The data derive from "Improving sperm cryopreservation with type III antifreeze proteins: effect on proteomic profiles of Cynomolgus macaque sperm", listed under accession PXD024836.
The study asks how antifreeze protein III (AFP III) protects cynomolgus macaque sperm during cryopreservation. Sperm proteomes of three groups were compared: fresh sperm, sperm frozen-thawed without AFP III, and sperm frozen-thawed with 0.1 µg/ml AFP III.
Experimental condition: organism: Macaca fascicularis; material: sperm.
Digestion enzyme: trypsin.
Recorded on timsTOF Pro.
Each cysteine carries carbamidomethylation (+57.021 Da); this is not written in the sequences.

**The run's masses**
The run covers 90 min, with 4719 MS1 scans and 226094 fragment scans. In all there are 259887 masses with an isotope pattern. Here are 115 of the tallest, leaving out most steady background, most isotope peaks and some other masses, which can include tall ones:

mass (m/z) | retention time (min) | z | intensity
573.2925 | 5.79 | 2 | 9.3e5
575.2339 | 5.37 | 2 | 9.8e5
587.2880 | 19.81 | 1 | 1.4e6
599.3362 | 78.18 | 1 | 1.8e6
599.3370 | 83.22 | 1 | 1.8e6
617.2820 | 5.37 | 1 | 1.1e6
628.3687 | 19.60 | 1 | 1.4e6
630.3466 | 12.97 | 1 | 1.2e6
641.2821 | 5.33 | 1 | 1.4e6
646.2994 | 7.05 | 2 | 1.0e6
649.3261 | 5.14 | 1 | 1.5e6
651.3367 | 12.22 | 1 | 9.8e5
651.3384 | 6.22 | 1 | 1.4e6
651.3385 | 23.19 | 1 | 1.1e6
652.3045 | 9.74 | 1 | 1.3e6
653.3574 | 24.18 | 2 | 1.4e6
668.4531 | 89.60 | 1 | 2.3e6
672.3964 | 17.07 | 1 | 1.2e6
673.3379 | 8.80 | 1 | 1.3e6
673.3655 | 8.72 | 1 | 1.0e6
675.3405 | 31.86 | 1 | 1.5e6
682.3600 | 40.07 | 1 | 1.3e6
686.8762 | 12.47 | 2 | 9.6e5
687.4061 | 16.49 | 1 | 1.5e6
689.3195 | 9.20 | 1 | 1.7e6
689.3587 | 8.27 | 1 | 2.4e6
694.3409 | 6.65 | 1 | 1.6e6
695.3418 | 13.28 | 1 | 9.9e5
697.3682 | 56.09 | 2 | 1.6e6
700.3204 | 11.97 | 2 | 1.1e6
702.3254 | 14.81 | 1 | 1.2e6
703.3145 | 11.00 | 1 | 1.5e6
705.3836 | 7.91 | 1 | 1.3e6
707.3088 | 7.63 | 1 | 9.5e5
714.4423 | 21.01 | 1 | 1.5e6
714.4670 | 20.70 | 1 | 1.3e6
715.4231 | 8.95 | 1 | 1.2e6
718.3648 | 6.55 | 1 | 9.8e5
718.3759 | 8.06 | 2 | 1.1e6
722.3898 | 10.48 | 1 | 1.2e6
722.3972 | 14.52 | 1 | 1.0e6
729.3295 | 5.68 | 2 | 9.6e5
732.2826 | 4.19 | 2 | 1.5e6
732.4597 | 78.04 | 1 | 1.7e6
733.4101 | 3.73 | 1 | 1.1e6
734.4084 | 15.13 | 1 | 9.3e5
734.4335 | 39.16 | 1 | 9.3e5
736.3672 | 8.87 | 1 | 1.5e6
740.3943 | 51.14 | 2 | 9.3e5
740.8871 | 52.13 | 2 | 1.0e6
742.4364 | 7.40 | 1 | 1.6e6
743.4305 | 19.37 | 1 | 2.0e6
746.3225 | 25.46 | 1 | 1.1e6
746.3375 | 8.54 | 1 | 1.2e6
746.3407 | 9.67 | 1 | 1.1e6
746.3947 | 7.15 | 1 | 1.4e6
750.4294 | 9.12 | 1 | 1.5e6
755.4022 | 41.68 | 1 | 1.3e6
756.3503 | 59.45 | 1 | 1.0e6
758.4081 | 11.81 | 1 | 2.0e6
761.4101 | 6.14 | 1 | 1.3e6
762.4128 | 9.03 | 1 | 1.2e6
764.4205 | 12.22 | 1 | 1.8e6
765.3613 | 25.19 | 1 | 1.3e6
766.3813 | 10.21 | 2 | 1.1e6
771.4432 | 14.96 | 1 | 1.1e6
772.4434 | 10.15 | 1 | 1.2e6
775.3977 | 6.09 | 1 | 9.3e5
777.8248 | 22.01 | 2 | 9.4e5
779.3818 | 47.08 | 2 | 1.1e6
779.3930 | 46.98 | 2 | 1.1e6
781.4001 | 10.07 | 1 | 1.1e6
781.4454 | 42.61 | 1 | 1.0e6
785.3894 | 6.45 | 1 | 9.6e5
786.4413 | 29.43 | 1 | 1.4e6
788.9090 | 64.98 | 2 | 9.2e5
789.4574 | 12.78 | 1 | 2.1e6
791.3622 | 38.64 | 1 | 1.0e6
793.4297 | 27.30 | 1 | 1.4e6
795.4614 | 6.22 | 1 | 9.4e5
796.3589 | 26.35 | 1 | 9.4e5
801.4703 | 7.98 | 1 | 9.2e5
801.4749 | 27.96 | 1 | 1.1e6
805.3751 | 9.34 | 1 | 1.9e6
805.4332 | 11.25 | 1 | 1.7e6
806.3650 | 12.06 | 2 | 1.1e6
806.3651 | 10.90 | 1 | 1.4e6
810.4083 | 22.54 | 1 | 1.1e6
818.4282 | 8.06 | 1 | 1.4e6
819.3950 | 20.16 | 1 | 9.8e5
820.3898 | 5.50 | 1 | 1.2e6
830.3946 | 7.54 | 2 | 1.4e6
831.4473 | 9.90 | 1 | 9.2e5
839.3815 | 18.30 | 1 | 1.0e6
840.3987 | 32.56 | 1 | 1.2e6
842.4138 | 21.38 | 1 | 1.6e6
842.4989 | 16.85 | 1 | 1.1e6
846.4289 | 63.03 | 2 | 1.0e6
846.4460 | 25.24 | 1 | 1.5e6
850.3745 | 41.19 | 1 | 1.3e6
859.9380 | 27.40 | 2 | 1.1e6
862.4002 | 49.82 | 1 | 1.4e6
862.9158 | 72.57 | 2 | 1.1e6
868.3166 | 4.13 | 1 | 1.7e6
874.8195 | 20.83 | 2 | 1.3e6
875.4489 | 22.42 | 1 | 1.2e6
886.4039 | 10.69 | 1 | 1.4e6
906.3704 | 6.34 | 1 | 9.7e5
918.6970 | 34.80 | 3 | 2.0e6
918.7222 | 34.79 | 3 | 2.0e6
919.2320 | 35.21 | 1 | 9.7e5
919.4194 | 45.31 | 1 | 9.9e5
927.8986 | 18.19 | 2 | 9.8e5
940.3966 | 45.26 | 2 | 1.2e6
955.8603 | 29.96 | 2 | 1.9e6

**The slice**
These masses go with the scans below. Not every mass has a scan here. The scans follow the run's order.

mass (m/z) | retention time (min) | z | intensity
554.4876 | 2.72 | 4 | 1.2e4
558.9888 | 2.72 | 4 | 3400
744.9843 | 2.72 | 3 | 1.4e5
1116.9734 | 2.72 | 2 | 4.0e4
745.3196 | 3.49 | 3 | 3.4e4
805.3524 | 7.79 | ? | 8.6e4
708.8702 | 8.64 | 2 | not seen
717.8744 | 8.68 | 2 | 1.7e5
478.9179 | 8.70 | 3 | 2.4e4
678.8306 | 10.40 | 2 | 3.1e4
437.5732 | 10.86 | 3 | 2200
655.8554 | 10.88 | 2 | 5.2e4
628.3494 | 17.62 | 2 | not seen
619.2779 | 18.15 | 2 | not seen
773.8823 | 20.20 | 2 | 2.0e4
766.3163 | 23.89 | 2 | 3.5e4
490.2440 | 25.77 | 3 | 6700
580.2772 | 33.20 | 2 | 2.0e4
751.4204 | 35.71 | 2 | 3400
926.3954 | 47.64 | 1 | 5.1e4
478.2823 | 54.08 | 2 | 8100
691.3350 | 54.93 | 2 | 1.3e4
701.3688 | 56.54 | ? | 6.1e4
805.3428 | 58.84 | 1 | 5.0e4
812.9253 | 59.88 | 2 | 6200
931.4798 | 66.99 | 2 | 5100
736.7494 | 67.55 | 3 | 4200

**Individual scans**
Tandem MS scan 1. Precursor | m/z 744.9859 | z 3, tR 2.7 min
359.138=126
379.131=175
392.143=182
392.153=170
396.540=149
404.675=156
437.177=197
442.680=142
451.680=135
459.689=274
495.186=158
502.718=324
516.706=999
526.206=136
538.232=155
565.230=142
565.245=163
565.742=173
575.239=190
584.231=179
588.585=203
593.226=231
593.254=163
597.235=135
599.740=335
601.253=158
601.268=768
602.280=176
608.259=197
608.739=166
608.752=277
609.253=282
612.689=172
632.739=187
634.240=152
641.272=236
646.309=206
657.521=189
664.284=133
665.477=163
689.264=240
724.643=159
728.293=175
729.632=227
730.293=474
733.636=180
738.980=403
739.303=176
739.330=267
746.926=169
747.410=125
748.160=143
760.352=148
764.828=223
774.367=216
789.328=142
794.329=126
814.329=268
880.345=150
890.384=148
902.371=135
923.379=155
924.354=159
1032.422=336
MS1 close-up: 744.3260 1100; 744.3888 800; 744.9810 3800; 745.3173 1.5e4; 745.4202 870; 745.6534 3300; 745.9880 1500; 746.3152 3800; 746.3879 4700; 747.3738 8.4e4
Ranked matches:
1. GGQDHHGTQNPSQDQGNSPSGK 0.90
Fragment matches:
516.706: b10++
601.268: y12++
730.293: b14++
738.980: p-H2O+++
1032.422: b10
599.740: b12-H2O++
609.253: b12++ iso1
608.752: b12++
459.689: b9++
814.329: b16-NH3++
739.330: p-NH3+++
689.264: b7
774.367: y8
646.309: y7
565.742: b11++ iso1
565.245: b11++
495.186: b5
923.379: b18++
664.284: b13-NH3++
794.329: b15++

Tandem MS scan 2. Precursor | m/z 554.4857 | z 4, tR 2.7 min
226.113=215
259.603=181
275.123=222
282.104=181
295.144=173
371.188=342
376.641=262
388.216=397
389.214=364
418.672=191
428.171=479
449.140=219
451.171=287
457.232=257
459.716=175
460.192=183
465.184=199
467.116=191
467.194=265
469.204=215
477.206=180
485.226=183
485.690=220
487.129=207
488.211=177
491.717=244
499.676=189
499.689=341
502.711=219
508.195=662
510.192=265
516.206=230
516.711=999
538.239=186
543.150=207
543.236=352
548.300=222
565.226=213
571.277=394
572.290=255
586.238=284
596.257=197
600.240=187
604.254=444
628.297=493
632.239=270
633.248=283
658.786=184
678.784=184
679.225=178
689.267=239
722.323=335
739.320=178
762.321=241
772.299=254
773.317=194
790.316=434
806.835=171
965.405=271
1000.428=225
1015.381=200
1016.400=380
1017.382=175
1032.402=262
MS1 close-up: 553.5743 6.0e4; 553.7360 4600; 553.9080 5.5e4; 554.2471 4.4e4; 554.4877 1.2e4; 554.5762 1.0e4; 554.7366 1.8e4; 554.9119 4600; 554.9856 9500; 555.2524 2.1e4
Ranked matches:
1. GGQDHHGTQNPSQDQGNS[Dehydrated]PSGK 0.40
2. anything else 0.60
Fragment matches:
516.711: b10++
508.195: b10-NH3++
628.297: y7
428.171: PSQD internal
604.254: a6
790.316: b8
388.216: y4
571.277: y6
371.188: y4-NH3
451.171: b9-NH3++
632.239: b6
1032.402: b10
457.232: y5
772.299: b8-H2O
762.321: a8
689.267: b7
1015.381: b10-NH3
600.240: b12-NH3++
739.320: y8-NH3

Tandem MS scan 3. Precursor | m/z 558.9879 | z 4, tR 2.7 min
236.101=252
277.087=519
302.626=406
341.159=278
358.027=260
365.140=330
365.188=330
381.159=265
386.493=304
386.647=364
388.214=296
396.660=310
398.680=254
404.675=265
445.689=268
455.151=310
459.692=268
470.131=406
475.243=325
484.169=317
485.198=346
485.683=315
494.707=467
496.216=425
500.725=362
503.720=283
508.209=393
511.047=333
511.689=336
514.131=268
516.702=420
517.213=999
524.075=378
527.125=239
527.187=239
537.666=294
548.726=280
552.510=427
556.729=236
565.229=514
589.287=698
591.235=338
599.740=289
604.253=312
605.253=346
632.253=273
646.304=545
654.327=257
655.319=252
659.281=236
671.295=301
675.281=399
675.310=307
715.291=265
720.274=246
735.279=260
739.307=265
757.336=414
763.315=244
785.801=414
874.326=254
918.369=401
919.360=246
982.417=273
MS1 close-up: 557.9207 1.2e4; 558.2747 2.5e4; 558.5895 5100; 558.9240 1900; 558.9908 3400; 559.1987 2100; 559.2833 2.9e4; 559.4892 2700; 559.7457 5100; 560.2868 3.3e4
The same neutral mass as scan 1, at another charge and at about the same time. Shared peaks include that scan's b9++, b10++ and y7.
Ranked matches:
1. GGQDHHGTQNPSQDQGNSPSGK 0.90
Fragment matches:
589.287: y6
646.304: y7
565.229: b11++
516.702: b10++
757.336: y8-NH3
785.801: b15-NH3++
918.369: b9
508.209: b10-NH3++
386.647: b8-H2O++
500.725: y10-NH3++
475.243: y5
604.253: a6
388.214: y4
599.740: b12-H2O++
632.253: b6
459.692: b9++
556.729: b11-NH3++

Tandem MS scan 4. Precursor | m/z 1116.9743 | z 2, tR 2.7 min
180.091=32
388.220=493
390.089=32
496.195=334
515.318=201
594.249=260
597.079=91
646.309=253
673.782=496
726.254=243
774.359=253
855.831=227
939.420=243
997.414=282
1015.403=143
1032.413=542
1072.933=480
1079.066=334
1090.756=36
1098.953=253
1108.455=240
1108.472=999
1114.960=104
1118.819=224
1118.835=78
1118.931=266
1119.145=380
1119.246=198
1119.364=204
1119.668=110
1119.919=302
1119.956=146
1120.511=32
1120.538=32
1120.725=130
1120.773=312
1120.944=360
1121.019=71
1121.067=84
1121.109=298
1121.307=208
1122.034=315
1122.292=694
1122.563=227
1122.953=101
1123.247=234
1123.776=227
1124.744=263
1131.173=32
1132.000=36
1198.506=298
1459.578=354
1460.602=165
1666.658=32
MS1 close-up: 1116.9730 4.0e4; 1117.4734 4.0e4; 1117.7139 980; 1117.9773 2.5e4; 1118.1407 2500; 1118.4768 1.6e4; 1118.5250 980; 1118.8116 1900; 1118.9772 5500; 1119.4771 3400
Same neutral mass as scan 1, at another charge and at about the same time. Shared peaks include scan 1's b10, y7 and y8.
Ranked matches:
1. GGQDHHGTQNPSQDQGNSPSGK 0.60
2. anything else 0.40
Fragment matches:
1108.472: p-NH3++
1032.413: b10
388.220: y4
1459.578: b14
1198.506: b12-H2O
646.309: y7
774.359: y8
1015.403: b20++

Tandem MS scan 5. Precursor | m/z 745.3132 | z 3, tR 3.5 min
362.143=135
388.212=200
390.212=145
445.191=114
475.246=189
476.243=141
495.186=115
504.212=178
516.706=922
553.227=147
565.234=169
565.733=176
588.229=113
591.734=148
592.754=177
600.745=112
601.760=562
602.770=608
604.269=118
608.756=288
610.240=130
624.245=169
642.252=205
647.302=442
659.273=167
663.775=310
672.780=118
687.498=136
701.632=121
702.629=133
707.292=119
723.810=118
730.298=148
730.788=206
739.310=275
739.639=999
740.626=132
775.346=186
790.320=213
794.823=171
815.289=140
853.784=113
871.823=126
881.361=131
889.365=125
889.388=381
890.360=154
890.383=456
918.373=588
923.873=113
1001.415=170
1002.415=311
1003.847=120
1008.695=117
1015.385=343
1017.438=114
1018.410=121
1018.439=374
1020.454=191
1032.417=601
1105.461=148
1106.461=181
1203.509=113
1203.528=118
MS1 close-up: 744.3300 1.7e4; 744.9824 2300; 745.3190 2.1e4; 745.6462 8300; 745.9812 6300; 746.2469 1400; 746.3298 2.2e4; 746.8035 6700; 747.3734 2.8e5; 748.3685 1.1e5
Against scan 1, this peptide measures about 0.98 Da heavier. Recurring here: that scan's b5, b10, b10++, b11++, b12++ and b14++. Moved by the same mass, divided by the ion's charge: that scan's b18++ to 923.873, y7 to 647.302, y8 to 775.346, y12++ to 601.760.
Ranked matches:
1. GGQDHHGTQNPSQDQGN[Deamidated]SPSGK 0.95
Fragment matches:
739.639: p-NH3+++
516.706: b10++
1032.417: b10
918.373: b9
601.760: y12++
890.383: y9
647.302: y7
1018.439: y10
1015.385: b10-NH3
663.775: b13-H2O++
608.756: b12++
739.310: p-H2O+++
790.320: b8
388.212: y4
475.246: y5
775.346: y8
1106.461: y11 iso1
592.754: y12-H2O++
565.733: b11++ iso1
1001.415: y10-NH3
565.234: b11++
1105.461: y11
730.298: b14++
553.227: y11++
871.823: b17-NH3++
672.780: b13++
495.186: b5
923.873: b18++

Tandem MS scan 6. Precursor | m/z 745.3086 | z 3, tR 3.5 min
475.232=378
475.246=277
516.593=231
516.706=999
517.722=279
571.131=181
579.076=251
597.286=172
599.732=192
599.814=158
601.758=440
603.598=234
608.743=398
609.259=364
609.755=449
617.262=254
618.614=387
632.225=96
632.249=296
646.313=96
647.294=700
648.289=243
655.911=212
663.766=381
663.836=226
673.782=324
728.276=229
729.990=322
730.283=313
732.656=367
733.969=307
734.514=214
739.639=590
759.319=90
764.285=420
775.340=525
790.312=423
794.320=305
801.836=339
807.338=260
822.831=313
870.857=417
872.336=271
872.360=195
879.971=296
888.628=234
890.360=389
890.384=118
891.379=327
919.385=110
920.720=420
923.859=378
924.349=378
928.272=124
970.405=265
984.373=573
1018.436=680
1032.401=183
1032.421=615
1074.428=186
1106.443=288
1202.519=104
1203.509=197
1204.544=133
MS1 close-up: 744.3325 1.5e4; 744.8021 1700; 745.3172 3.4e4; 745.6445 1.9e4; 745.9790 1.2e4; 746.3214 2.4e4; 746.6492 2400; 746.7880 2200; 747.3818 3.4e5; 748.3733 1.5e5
The same precursor as scan 5 and at about the same time. Shared peaks include that scan's b14++, b18++, y5, y7, y8, y9, y10 and y12++.
Ranked matches:
1. GGQDHHGTQNPSQDQGN[Deamidated]SPSGK 0.85
2. anything else 0.15
Fragment matches:
516.706: b10++
647.294: y7
1018.436: y10
1032.421: b10
739.639: p-NH3+++
775.340: y8
601.758: y12++
790.312: b8
608.743: b12++
663.766: b13-H2O++
923.859: b18++
801.836: y16++
730.283: b14++
822.831: b16++
794.320: b15++
632.249: b6
475.246: y5
872.360: y9-H2O
890.384: y9
1202.519: y12

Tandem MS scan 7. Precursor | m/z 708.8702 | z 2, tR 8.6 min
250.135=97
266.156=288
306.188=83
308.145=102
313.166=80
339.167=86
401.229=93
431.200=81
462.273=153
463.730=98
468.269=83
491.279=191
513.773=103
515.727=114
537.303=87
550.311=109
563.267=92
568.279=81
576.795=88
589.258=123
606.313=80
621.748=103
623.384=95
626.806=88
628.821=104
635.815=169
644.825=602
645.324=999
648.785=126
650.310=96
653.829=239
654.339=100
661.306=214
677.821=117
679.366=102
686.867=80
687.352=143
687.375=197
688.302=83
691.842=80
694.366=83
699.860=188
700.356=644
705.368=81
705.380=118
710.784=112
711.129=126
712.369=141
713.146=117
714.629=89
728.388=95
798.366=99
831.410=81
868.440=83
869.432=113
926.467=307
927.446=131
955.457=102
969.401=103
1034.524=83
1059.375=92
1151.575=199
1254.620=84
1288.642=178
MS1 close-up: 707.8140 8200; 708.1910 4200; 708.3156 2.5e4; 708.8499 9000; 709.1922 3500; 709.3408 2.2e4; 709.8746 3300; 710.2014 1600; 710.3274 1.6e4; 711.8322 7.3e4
Ranked matches:
1. KHT[Dehydrated]LSYVDVSTGK 0.85
2. anything else 0.15
Fragment matches:
700.356: p-NH3++
644.825: y12++
926.467: b8
266.156: b2
1151.575: y11
687.375: y7-H2O
491.279: y5
699.860: p-H2O++
1288.642: y12
635.815: b12++
462.273: b4
712.369: b6
705.380: y7
955.457: y9
463.730: b8++
626.806: b12-H2O++
694.366: b6-H2O
868.440: y8
606.313: y6

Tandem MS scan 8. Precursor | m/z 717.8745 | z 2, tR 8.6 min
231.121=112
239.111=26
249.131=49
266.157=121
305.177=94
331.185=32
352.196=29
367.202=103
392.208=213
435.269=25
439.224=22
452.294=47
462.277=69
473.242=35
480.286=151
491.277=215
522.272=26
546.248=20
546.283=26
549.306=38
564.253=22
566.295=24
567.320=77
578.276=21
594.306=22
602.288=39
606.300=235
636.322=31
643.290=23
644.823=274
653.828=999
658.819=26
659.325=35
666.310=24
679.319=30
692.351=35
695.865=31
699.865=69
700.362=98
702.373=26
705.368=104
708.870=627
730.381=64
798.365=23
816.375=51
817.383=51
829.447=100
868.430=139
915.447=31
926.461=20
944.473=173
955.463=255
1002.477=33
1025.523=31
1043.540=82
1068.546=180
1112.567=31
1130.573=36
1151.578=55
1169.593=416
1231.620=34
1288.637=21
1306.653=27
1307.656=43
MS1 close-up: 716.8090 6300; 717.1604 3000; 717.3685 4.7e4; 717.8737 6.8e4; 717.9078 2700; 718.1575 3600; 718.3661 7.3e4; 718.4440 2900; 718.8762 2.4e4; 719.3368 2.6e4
Compared with scan 7, this peptide measures about 18.01 Da heavier. Shared peaks include that scan's b2, y5, y6, y7, y8 and y9. Shifted by that mass, divided by the ion's charge: scan 7's b4 to 480.286, b6 to 730.381, b8 to 944.473, b12++ to 644.823, y11 to 1169.593.
Ranked matches:
1. KHTLSYVDVSTGK 0.99
Fragment matches:
653.828: y12++
708.870: p-H2O++
1169.593: y11
644.823: b12++
955.463: y9
606.300: y6
491.277: y5
392.208: y4
1068.546: y10
944.473: b8
480.286: b4
868.430: y8
266.157: b2
705.368: y7
367.202: b3
829.447: b7
305.177: y3
1043.540: b9
567.320: b5
462.277: b4-H2O
730.381: b6
1151.578: y11-H2O
249.131: b2-NH3
452.294: a4
1307.656: y12 iso1
549.306: b5-H2O
1130.573: b10
1231.620: b11
1025.523: b9-H2O
1112.567: b10-H2O
352.196: HTL internal
1306.653: y12
522.272: b9++
239.111: HT internal
439.224: HTLS internal
1288.637: b12
926.461: b8-H2O

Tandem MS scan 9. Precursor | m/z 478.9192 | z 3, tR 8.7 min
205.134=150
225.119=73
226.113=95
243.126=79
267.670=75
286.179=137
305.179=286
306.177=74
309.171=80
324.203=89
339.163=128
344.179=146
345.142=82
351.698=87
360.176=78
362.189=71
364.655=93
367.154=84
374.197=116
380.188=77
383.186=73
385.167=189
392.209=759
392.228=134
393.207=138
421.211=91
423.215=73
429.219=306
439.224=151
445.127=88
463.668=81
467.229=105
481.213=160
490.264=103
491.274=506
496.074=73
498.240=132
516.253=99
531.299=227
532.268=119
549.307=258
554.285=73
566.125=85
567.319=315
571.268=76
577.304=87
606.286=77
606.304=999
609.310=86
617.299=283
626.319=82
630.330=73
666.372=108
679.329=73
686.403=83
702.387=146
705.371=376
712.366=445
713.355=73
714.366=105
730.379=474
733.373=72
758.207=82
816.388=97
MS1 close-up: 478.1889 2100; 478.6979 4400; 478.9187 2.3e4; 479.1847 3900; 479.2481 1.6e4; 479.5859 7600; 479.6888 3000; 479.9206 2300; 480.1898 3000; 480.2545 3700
Same neutral mass as scan 8, in a different charge state and at about the same time. Recurring here: scan 8's b5, b6, y3, y4, y5, y6 and y7.
Ranked matches:
1. KHTLSYVDVSTGK 0.99
Fragment matches:
606.304: y6
392.209: y4
491.274: y5
730.379: b6
712.366: b6-H2O
705.371: y7
567.319: b5
305.179: y3
549.307: b5-H2O
439.224: HTLS internal
344.179: y7-H2O++
702.387: a6
374.197: y4-H2O
713.355: b6-NH3

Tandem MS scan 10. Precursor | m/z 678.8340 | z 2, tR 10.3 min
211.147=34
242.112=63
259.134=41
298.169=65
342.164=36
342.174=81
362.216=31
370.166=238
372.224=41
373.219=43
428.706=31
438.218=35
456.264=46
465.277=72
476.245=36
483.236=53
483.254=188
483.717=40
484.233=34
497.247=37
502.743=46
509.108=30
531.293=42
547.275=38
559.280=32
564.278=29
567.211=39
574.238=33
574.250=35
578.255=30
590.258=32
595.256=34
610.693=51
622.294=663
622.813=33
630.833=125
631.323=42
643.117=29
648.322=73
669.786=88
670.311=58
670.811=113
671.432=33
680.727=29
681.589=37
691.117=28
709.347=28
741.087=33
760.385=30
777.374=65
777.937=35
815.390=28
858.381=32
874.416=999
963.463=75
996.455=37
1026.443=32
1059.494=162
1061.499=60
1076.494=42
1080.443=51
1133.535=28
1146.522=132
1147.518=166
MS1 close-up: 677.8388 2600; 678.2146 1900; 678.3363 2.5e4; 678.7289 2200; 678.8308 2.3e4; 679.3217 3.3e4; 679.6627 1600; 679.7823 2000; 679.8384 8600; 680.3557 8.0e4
Ranked matches:
1. IPSGQPETADVSR 0.99
Fragment matches:
874.416: y8
622.294: y12++
370.166: PSGQ internal
483.254: b5
1147.518: y11 iso1
1059.494: y10
1146.522: y11
648.322: y6
777.374: y7
298.169: b3
242.112: PSG internal
670.311: p-NH3++
547.275: y5
996.455: b10
476.245: y4
211.147: b2
428.706: y8-H2O++
709.347: b7

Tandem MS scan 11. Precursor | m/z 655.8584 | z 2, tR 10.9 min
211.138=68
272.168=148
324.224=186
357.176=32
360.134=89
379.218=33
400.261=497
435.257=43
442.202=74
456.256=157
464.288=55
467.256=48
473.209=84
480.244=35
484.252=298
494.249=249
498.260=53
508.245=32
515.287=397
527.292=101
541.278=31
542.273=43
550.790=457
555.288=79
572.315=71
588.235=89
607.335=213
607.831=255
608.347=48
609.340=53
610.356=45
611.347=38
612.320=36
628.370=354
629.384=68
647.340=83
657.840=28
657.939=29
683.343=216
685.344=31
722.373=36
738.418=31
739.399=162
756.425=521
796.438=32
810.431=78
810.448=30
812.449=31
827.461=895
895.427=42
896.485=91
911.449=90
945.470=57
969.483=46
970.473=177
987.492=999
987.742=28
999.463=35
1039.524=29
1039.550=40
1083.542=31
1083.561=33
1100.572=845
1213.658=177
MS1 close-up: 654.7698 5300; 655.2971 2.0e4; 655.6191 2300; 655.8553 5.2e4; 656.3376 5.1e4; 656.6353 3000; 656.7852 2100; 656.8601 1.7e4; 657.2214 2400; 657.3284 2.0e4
Ranked matches:
1. PLLCAQIDKPR 0.99
Fragment matches:
987.492: y8
827.461: y7
1100.572: y9
756.425: y6
400.261: y3
550.790: y9++
515.287: y4
628.370: y5
484.252: b4
607.831: y10++ iso1
494.249: y8++
683.343: b6
607.335: y10++
324.224: b3
1213.658: y10
970.473: y8-NH3
739.399: y6-NH3
456.256: a4
272.168: y2
527.292: a5
911.449: b8
473.209: LCAQ internal
647.340: p-NH3++
555.288: b5
810.431: y7-NH3
211.138: b2
498.260: y4-NH3
969.483: y8-H2O
610.356: y5-H2O
542.273: y9-NH3++
1039.550: b9
611.347: y5-NH3
738.418: y6-H2O
1083.542: y9-NH3

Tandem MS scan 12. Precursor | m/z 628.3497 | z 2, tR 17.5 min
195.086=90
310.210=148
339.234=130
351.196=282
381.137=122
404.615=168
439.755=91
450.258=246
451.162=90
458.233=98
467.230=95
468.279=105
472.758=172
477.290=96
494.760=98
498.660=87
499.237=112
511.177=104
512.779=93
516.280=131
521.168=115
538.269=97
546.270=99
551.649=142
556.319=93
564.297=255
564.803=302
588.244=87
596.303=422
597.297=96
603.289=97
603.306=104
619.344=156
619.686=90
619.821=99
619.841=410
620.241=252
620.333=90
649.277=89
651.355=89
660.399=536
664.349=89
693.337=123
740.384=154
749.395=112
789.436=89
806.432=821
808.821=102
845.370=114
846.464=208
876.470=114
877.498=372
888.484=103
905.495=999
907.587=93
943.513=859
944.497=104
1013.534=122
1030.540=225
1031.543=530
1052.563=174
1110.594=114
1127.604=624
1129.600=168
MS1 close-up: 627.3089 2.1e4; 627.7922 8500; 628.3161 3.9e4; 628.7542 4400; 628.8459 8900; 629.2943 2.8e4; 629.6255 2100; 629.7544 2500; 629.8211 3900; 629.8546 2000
Ranked matches:
1. KPSPGEPLVFGK 0.99
Fragment matches:
905.495: b9
943.513: y9
806.432: b8
1127.604: y11
660.399: y6
596.303: b6
619.841: p-NH3++
877.498: a9
564.803: y11++ iso1
351.196: y3
564.297: y11++
450.258: y4
1030.540: y10
846.464: y8
1052.563: b10
619.344: p-H2O++
310.210: PLV internal
693.337: b7
1013.534: y10-NH3
888.484: b9-NH3
789.436: y7

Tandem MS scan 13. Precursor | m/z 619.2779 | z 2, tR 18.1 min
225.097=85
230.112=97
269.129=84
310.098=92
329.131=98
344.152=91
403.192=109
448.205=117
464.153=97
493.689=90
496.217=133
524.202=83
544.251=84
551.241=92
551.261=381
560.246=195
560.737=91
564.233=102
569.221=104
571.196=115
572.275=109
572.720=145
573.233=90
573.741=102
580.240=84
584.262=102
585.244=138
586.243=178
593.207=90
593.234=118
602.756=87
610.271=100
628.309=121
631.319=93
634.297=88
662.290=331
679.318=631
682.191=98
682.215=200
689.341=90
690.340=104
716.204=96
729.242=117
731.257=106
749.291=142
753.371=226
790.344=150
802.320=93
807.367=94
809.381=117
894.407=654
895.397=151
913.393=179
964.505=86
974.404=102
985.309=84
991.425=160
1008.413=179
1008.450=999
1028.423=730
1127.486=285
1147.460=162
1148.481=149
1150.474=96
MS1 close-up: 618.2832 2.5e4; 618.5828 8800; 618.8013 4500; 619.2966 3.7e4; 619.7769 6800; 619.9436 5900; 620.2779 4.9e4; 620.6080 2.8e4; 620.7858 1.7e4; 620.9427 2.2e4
Ranked matches:
1. TQNSQQCMLK 0.75
2. anything else 0.25
Fragment matches:
1008.450: y8
894.407: y7
679.318: y5
551.261: y4
662.290: y5-NH3
560.246: y9-NH3++
991.425: y8-NH3
790.344: y6-NH3
496.217: y8-NH3++
610.271: p-H2O++
230.112: b2
344.152: b3

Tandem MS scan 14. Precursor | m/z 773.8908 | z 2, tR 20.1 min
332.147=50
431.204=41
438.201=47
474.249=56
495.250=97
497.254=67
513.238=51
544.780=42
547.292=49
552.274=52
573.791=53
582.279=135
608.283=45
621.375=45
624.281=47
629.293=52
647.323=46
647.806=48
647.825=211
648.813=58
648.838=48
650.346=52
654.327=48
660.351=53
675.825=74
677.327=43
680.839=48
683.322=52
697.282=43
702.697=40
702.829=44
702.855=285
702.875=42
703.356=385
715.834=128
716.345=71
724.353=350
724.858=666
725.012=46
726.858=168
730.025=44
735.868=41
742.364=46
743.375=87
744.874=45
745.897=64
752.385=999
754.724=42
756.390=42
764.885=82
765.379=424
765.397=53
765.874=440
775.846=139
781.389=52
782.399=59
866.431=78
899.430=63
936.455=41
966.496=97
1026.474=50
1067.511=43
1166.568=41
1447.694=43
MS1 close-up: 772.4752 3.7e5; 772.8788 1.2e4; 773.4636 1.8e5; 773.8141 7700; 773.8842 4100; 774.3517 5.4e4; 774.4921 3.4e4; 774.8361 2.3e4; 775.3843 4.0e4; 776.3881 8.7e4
Ranked matches:
1. GEAGLPGARGPEGPPGK 0.30
2. GIGRYSRLAM[Oxidation]YSR via the M+1 peak 0.20
3. anything else 0.50
Fragment matches, taking the likeliest candidate:
582.279: b7
764.885: p-H2O++
866.431: b10
474.249: y10-H2O++
765.397: p-NH3++

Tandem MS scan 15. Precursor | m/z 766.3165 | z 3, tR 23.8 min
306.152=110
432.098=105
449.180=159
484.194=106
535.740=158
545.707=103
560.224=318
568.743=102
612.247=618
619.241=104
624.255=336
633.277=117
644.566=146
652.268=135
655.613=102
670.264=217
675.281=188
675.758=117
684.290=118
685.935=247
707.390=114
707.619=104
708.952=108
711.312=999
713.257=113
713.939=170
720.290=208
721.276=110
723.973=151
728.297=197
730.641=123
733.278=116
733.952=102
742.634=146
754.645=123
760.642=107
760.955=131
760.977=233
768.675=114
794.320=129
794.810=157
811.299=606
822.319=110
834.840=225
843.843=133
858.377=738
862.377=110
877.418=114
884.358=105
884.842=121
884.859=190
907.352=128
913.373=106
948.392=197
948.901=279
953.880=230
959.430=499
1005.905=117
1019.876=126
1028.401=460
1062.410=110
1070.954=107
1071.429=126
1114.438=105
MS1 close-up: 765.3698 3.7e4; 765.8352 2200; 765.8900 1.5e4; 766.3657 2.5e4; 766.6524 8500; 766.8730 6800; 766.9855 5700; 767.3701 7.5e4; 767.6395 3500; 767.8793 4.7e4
Ranked matches: no reliable match

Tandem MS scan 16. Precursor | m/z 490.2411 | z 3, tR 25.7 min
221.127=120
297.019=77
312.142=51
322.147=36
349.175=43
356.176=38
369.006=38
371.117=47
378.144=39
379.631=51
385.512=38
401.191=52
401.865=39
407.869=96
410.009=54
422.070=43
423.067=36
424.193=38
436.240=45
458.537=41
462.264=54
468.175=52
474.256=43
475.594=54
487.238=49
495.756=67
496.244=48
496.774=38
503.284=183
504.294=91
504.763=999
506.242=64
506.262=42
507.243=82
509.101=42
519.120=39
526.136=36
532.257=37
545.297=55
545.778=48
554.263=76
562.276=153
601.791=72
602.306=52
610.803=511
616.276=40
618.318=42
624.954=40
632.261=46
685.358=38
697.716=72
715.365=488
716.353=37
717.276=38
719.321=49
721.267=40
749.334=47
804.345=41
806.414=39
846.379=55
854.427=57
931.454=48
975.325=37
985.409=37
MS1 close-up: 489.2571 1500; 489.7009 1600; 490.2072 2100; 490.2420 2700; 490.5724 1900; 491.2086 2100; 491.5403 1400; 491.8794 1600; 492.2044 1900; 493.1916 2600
Ranked matches:
1. TFPDHRPDQISR 0.99
Fragment matches:
504.763: y8++
610.803: y10++
715.365: y6
503.284: y4
562.276: y9++
221.127: a2
601.791: y10-H2O++
495.756: y8-H2O++
506.242: PDHR internal
436.240: y7++
618.318: y5

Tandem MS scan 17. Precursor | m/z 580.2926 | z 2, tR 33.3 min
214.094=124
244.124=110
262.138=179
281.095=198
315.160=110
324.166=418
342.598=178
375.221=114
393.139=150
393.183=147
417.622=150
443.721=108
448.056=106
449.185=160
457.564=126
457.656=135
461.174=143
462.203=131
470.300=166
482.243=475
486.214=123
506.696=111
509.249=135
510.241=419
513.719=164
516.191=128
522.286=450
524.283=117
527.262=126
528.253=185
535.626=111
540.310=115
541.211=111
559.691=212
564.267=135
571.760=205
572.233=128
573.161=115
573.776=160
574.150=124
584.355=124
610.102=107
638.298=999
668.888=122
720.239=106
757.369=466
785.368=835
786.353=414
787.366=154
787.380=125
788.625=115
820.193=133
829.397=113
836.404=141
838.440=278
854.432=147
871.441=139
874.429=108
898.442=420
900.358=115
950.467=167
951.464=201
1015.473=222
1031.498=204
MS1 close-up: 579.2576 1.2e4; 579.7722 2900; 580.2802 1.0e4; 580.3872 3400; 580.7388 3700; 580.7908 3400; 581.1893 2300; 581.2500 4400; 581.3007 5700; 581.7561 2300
Ranked matches: no reliable match

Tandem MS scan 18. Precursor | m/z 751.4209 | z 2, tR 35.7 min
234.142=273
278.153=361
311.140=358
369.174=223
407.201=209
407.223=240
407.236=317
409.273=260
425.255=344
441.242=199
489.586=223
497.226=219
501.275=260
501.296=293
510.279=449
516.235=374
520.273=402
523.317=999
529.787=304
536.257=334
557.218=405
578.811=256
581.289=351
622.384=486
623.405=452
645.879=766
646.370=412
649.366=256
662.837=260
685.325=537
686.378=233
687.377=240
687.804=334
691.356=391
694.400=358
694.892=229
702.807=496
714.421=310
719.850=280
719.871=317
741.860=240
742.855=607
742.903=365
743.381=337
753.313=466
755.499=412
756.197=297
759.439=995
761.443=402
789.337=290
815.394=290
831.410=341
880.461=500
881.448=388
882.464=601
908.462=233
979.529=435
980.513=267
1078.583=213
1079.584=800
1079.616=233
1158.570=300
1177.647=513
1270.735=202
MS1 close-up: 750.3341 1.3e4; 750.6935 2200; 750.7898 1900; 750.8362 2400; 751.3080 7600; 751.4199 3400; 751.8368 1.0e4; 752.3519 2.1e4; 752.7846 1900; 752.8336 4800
Ranked matches:
1. NPIVVVHGGGAGPISK 0.99
Fragment matches:
523.317: b5
759.439: b7
645.879: y14++
1177.647: y13
880.461: y10
622.384: b6
979.529: y11
742.903: p-NH3++
694.400: y15++
743.381: y9
529.787: b12++
501.296: y5
234.142: y2
409.273: PIVV internal
501.275: b11++
407.223: b4-NH3
686.378: y8
1078.583: y12

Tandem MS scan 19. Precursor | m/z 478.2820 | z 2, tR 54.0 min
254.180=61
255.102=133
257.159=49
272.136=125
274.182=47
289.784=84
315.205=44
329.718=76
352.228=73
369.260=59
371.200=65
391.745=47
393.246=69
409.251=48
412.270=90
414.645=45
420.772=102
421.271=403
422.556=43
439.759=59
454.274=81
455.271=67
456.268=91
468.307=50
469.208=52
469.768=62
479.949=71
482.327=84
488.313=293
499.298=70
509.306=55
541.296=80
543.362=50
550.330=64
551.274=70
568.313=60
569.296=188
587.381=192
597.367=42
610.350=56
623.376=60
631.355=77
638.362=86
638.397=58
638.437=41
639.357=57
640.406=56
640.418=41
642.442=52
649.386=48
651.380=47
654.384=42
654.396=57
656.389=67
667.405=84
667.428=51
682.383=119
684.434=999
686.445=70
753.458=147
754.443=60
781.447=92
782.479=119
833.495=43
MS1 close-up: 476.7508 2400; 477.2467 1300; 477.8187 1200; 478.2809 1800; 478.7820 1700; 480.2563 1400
Ranked matches:
1. DRPVTLVR 0.99
Fragment matches:
684.434: y6
488.313: y4
587.381: y5
569.296: b5
753.458: a7
255.102: b2-NH3
272.136: b2
682.383: b6
420.772: y7++
781.447: b7
667.405: y6-NH3
454.274: RPVT internal
469.768: p-NH3++
369.260: y3-H2O
257.159: y2-NH3
274.182: y2
654.384: a6

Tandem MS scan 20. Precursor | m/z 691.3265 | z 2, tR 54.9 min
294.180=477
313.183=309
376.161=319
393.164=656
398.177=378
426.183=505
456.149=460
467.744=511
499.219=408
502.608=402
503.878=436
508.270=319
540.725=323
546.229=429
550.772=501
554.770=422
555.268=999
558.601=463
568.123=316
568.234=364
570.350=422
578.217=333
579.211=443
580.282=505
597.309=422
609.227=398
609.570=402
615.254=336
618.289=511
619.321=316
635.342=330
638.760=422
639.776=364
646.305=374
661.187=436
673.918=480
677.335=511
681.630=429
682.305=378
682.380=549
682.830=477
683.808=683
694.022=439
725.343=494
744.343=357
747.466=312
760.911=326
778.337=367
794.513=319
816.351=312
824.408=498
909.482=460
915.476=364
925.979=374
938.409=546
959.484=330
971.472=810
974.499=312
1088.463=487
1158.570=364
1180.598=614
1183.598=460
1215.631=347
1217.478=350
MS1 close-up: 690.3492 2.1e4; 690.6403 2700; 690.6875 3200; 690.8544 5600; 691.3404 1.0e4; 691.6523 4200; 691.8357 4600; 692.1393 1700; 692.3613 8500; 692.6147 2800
Ranked matches:
1. WSHFVSSAGEFK 0.99
Fragment matches:
971.472: y9
393.164: b3-H2O
824.408: y8
725.343: y7
1088.463: b10
294.180: y2
554.770: y10++
744.343: b6

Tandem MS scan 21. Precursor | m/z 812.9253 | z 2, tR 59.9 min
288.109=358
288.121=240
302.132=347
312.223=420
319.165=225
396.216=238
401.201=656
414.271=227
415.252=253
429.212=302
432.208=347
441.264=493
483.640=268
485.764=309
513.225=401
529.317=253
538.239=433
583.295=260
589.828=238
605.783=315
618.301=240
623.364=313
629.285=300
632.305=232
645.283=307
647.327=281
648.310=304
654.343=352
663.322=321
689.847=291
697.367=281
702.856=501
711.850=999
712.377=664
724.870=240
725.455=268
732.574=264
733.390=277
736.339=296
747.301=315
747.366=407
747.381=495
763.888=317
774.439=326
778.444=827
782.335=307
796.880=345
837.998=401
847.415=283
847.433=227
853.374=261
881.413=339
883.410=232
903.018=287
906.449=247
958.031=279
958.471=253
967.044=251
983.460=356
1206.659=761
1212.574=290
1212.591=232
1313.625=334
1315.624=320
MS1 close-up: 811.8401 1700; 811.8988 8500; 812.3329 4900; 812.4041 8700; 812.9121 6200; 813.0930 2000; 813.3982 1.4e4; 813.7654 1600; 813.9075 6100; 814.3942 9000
Ranked matches:
1. VLVETVHPSMLTDAL 0.80
2. anything else 0.20
Fragment matches:
711.850: b13++
778.444: b7
1206.659: b11
401.201: y4-H2O
702.856: b13-H2O++
747.381: b14++
441.264: b4
312.223: b3
654.343: b12++
1313.625: y12
663.322: y6
623.364: b6-H2O
645.283: PSMLTD internal
648.310: y12-H2O++
429.212: PSML internal
847.415: y8

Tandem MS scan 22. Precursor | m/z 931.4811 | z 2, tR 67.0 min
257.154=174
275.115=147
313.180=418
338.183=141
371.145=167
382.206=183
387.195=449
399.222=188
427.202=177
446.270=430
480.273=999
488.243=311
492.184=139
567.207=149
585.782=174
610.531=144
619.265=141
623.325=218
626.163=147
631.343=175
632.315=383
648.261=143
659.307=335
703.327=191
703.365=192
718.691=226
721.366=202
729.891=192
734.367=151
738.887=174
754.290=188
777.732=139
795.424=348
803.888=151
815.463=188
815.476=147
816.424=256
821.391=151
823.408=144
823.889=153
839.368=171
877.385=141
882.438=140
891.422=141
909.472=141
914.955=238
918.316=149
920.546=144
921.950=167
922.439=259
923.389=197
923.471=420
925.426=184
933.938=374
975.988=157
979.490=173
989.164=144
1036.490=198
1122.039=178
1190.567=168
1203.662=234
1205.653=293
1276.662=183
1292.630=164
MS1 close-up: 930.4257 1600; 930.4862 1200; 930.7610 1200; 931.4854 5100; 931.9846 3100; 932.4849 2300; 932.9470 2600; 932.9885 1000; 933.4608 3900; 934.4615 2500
Ranked matches:
1. SWITNGPDADVLIVYAK 0.90
Fragment matches:
480.273: y4
387.195: b3
659.307: b6
488.243: b4
1203.662: y11
729.891: y14-NH3++
920.546: y8

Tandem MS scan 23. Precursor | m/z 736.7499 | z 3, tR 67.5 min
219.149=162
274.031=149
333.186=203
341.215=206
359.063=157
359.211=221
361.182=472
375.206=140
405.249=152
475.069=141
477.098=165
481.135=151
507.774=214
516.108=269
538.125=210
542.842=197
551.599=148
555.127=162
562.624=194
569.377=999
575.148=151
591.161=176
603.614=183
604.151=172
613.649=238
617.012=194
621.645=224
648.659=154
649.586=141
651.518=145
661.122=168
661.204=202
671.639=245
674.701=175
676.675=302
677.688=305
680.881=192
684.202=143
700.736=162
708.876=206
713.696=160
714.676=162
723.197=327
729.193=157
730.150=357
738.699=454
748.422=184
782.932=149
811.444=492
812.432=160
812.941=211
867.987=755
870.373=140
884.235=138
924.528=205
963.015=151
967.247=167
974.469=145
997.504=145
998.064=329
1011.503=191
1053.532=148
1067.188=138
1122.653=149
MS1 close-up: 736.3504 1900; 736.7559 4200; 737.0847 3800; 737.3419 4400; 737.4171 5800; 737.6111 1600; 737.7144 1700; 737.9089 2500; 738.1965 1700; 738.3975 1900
Ranked matches:
1. NVFIIGATNRPDIIDPAILR 0.90
Fragment matches:
569.377: y5
867.987: y16++
811.444: y15++
361.182: b3
998.064: y18++
924.528: y17++
333.186: a3
782.932: y14++
1122.653: y10

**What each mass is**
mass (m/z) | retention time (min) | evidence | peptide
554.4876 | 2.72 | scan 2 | GGQDHHGTQNPSQDQGNS[Dehydrated]PSGK (only a guess)
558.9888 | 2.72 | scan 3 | GGQDHHGTQNPSQDQGNSPSGK
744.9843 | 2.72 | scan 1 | GGQDHHGTQNPSQDQGNSPSGK
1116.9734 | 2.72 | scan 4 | GGQDHHGTQNPSQDQGNSPSGK (uncertain)
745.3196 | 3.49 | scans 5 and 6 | GGQDHHGTQNPSQDQGN[Deamidated]SPSGK
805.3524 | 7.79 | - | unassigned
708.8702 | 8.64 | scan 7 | KHT[Dehydrated]LSYVDVSTGK
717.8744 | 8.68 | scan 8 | KHTLSYVDVSTGK
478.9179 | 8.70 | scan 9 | KHTLSYVDVSTGK
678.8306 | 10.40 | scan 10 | IPSGQPETADVSR
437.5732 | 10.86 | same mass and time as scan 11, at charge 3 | PLLCAQIDKPR
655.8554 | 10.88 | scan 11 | PLLCAQIDKPR
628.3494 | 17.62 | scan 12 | KPSPGEPLVFGK
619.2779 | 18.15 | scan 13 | TQNSQQCMLK (uncertain)
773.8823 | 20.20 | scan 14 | GEAGLPGARGPEGPPGK (only a guess)
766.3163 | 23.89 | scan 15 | unassigned
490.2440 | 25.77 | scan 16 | TFPDHRPDQISR
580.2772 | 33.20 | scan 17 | unassigned
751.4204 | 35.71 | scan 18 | NPIVVVHGGGAGPISK
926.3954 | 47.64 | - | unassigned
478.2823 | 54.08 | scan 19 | DRPVTLVR
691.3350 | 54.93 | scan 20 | WSHFVSSAGEFK
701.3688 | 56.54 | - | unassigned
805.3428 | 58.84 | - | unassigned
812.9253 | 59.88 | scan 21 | VLVETVHPSMLTDAL (uncertain)
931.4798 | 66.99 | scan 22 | SWITNGPDADVLIVYAK
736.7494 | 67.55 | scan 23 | NVFIIGATNRPDIIDPAILR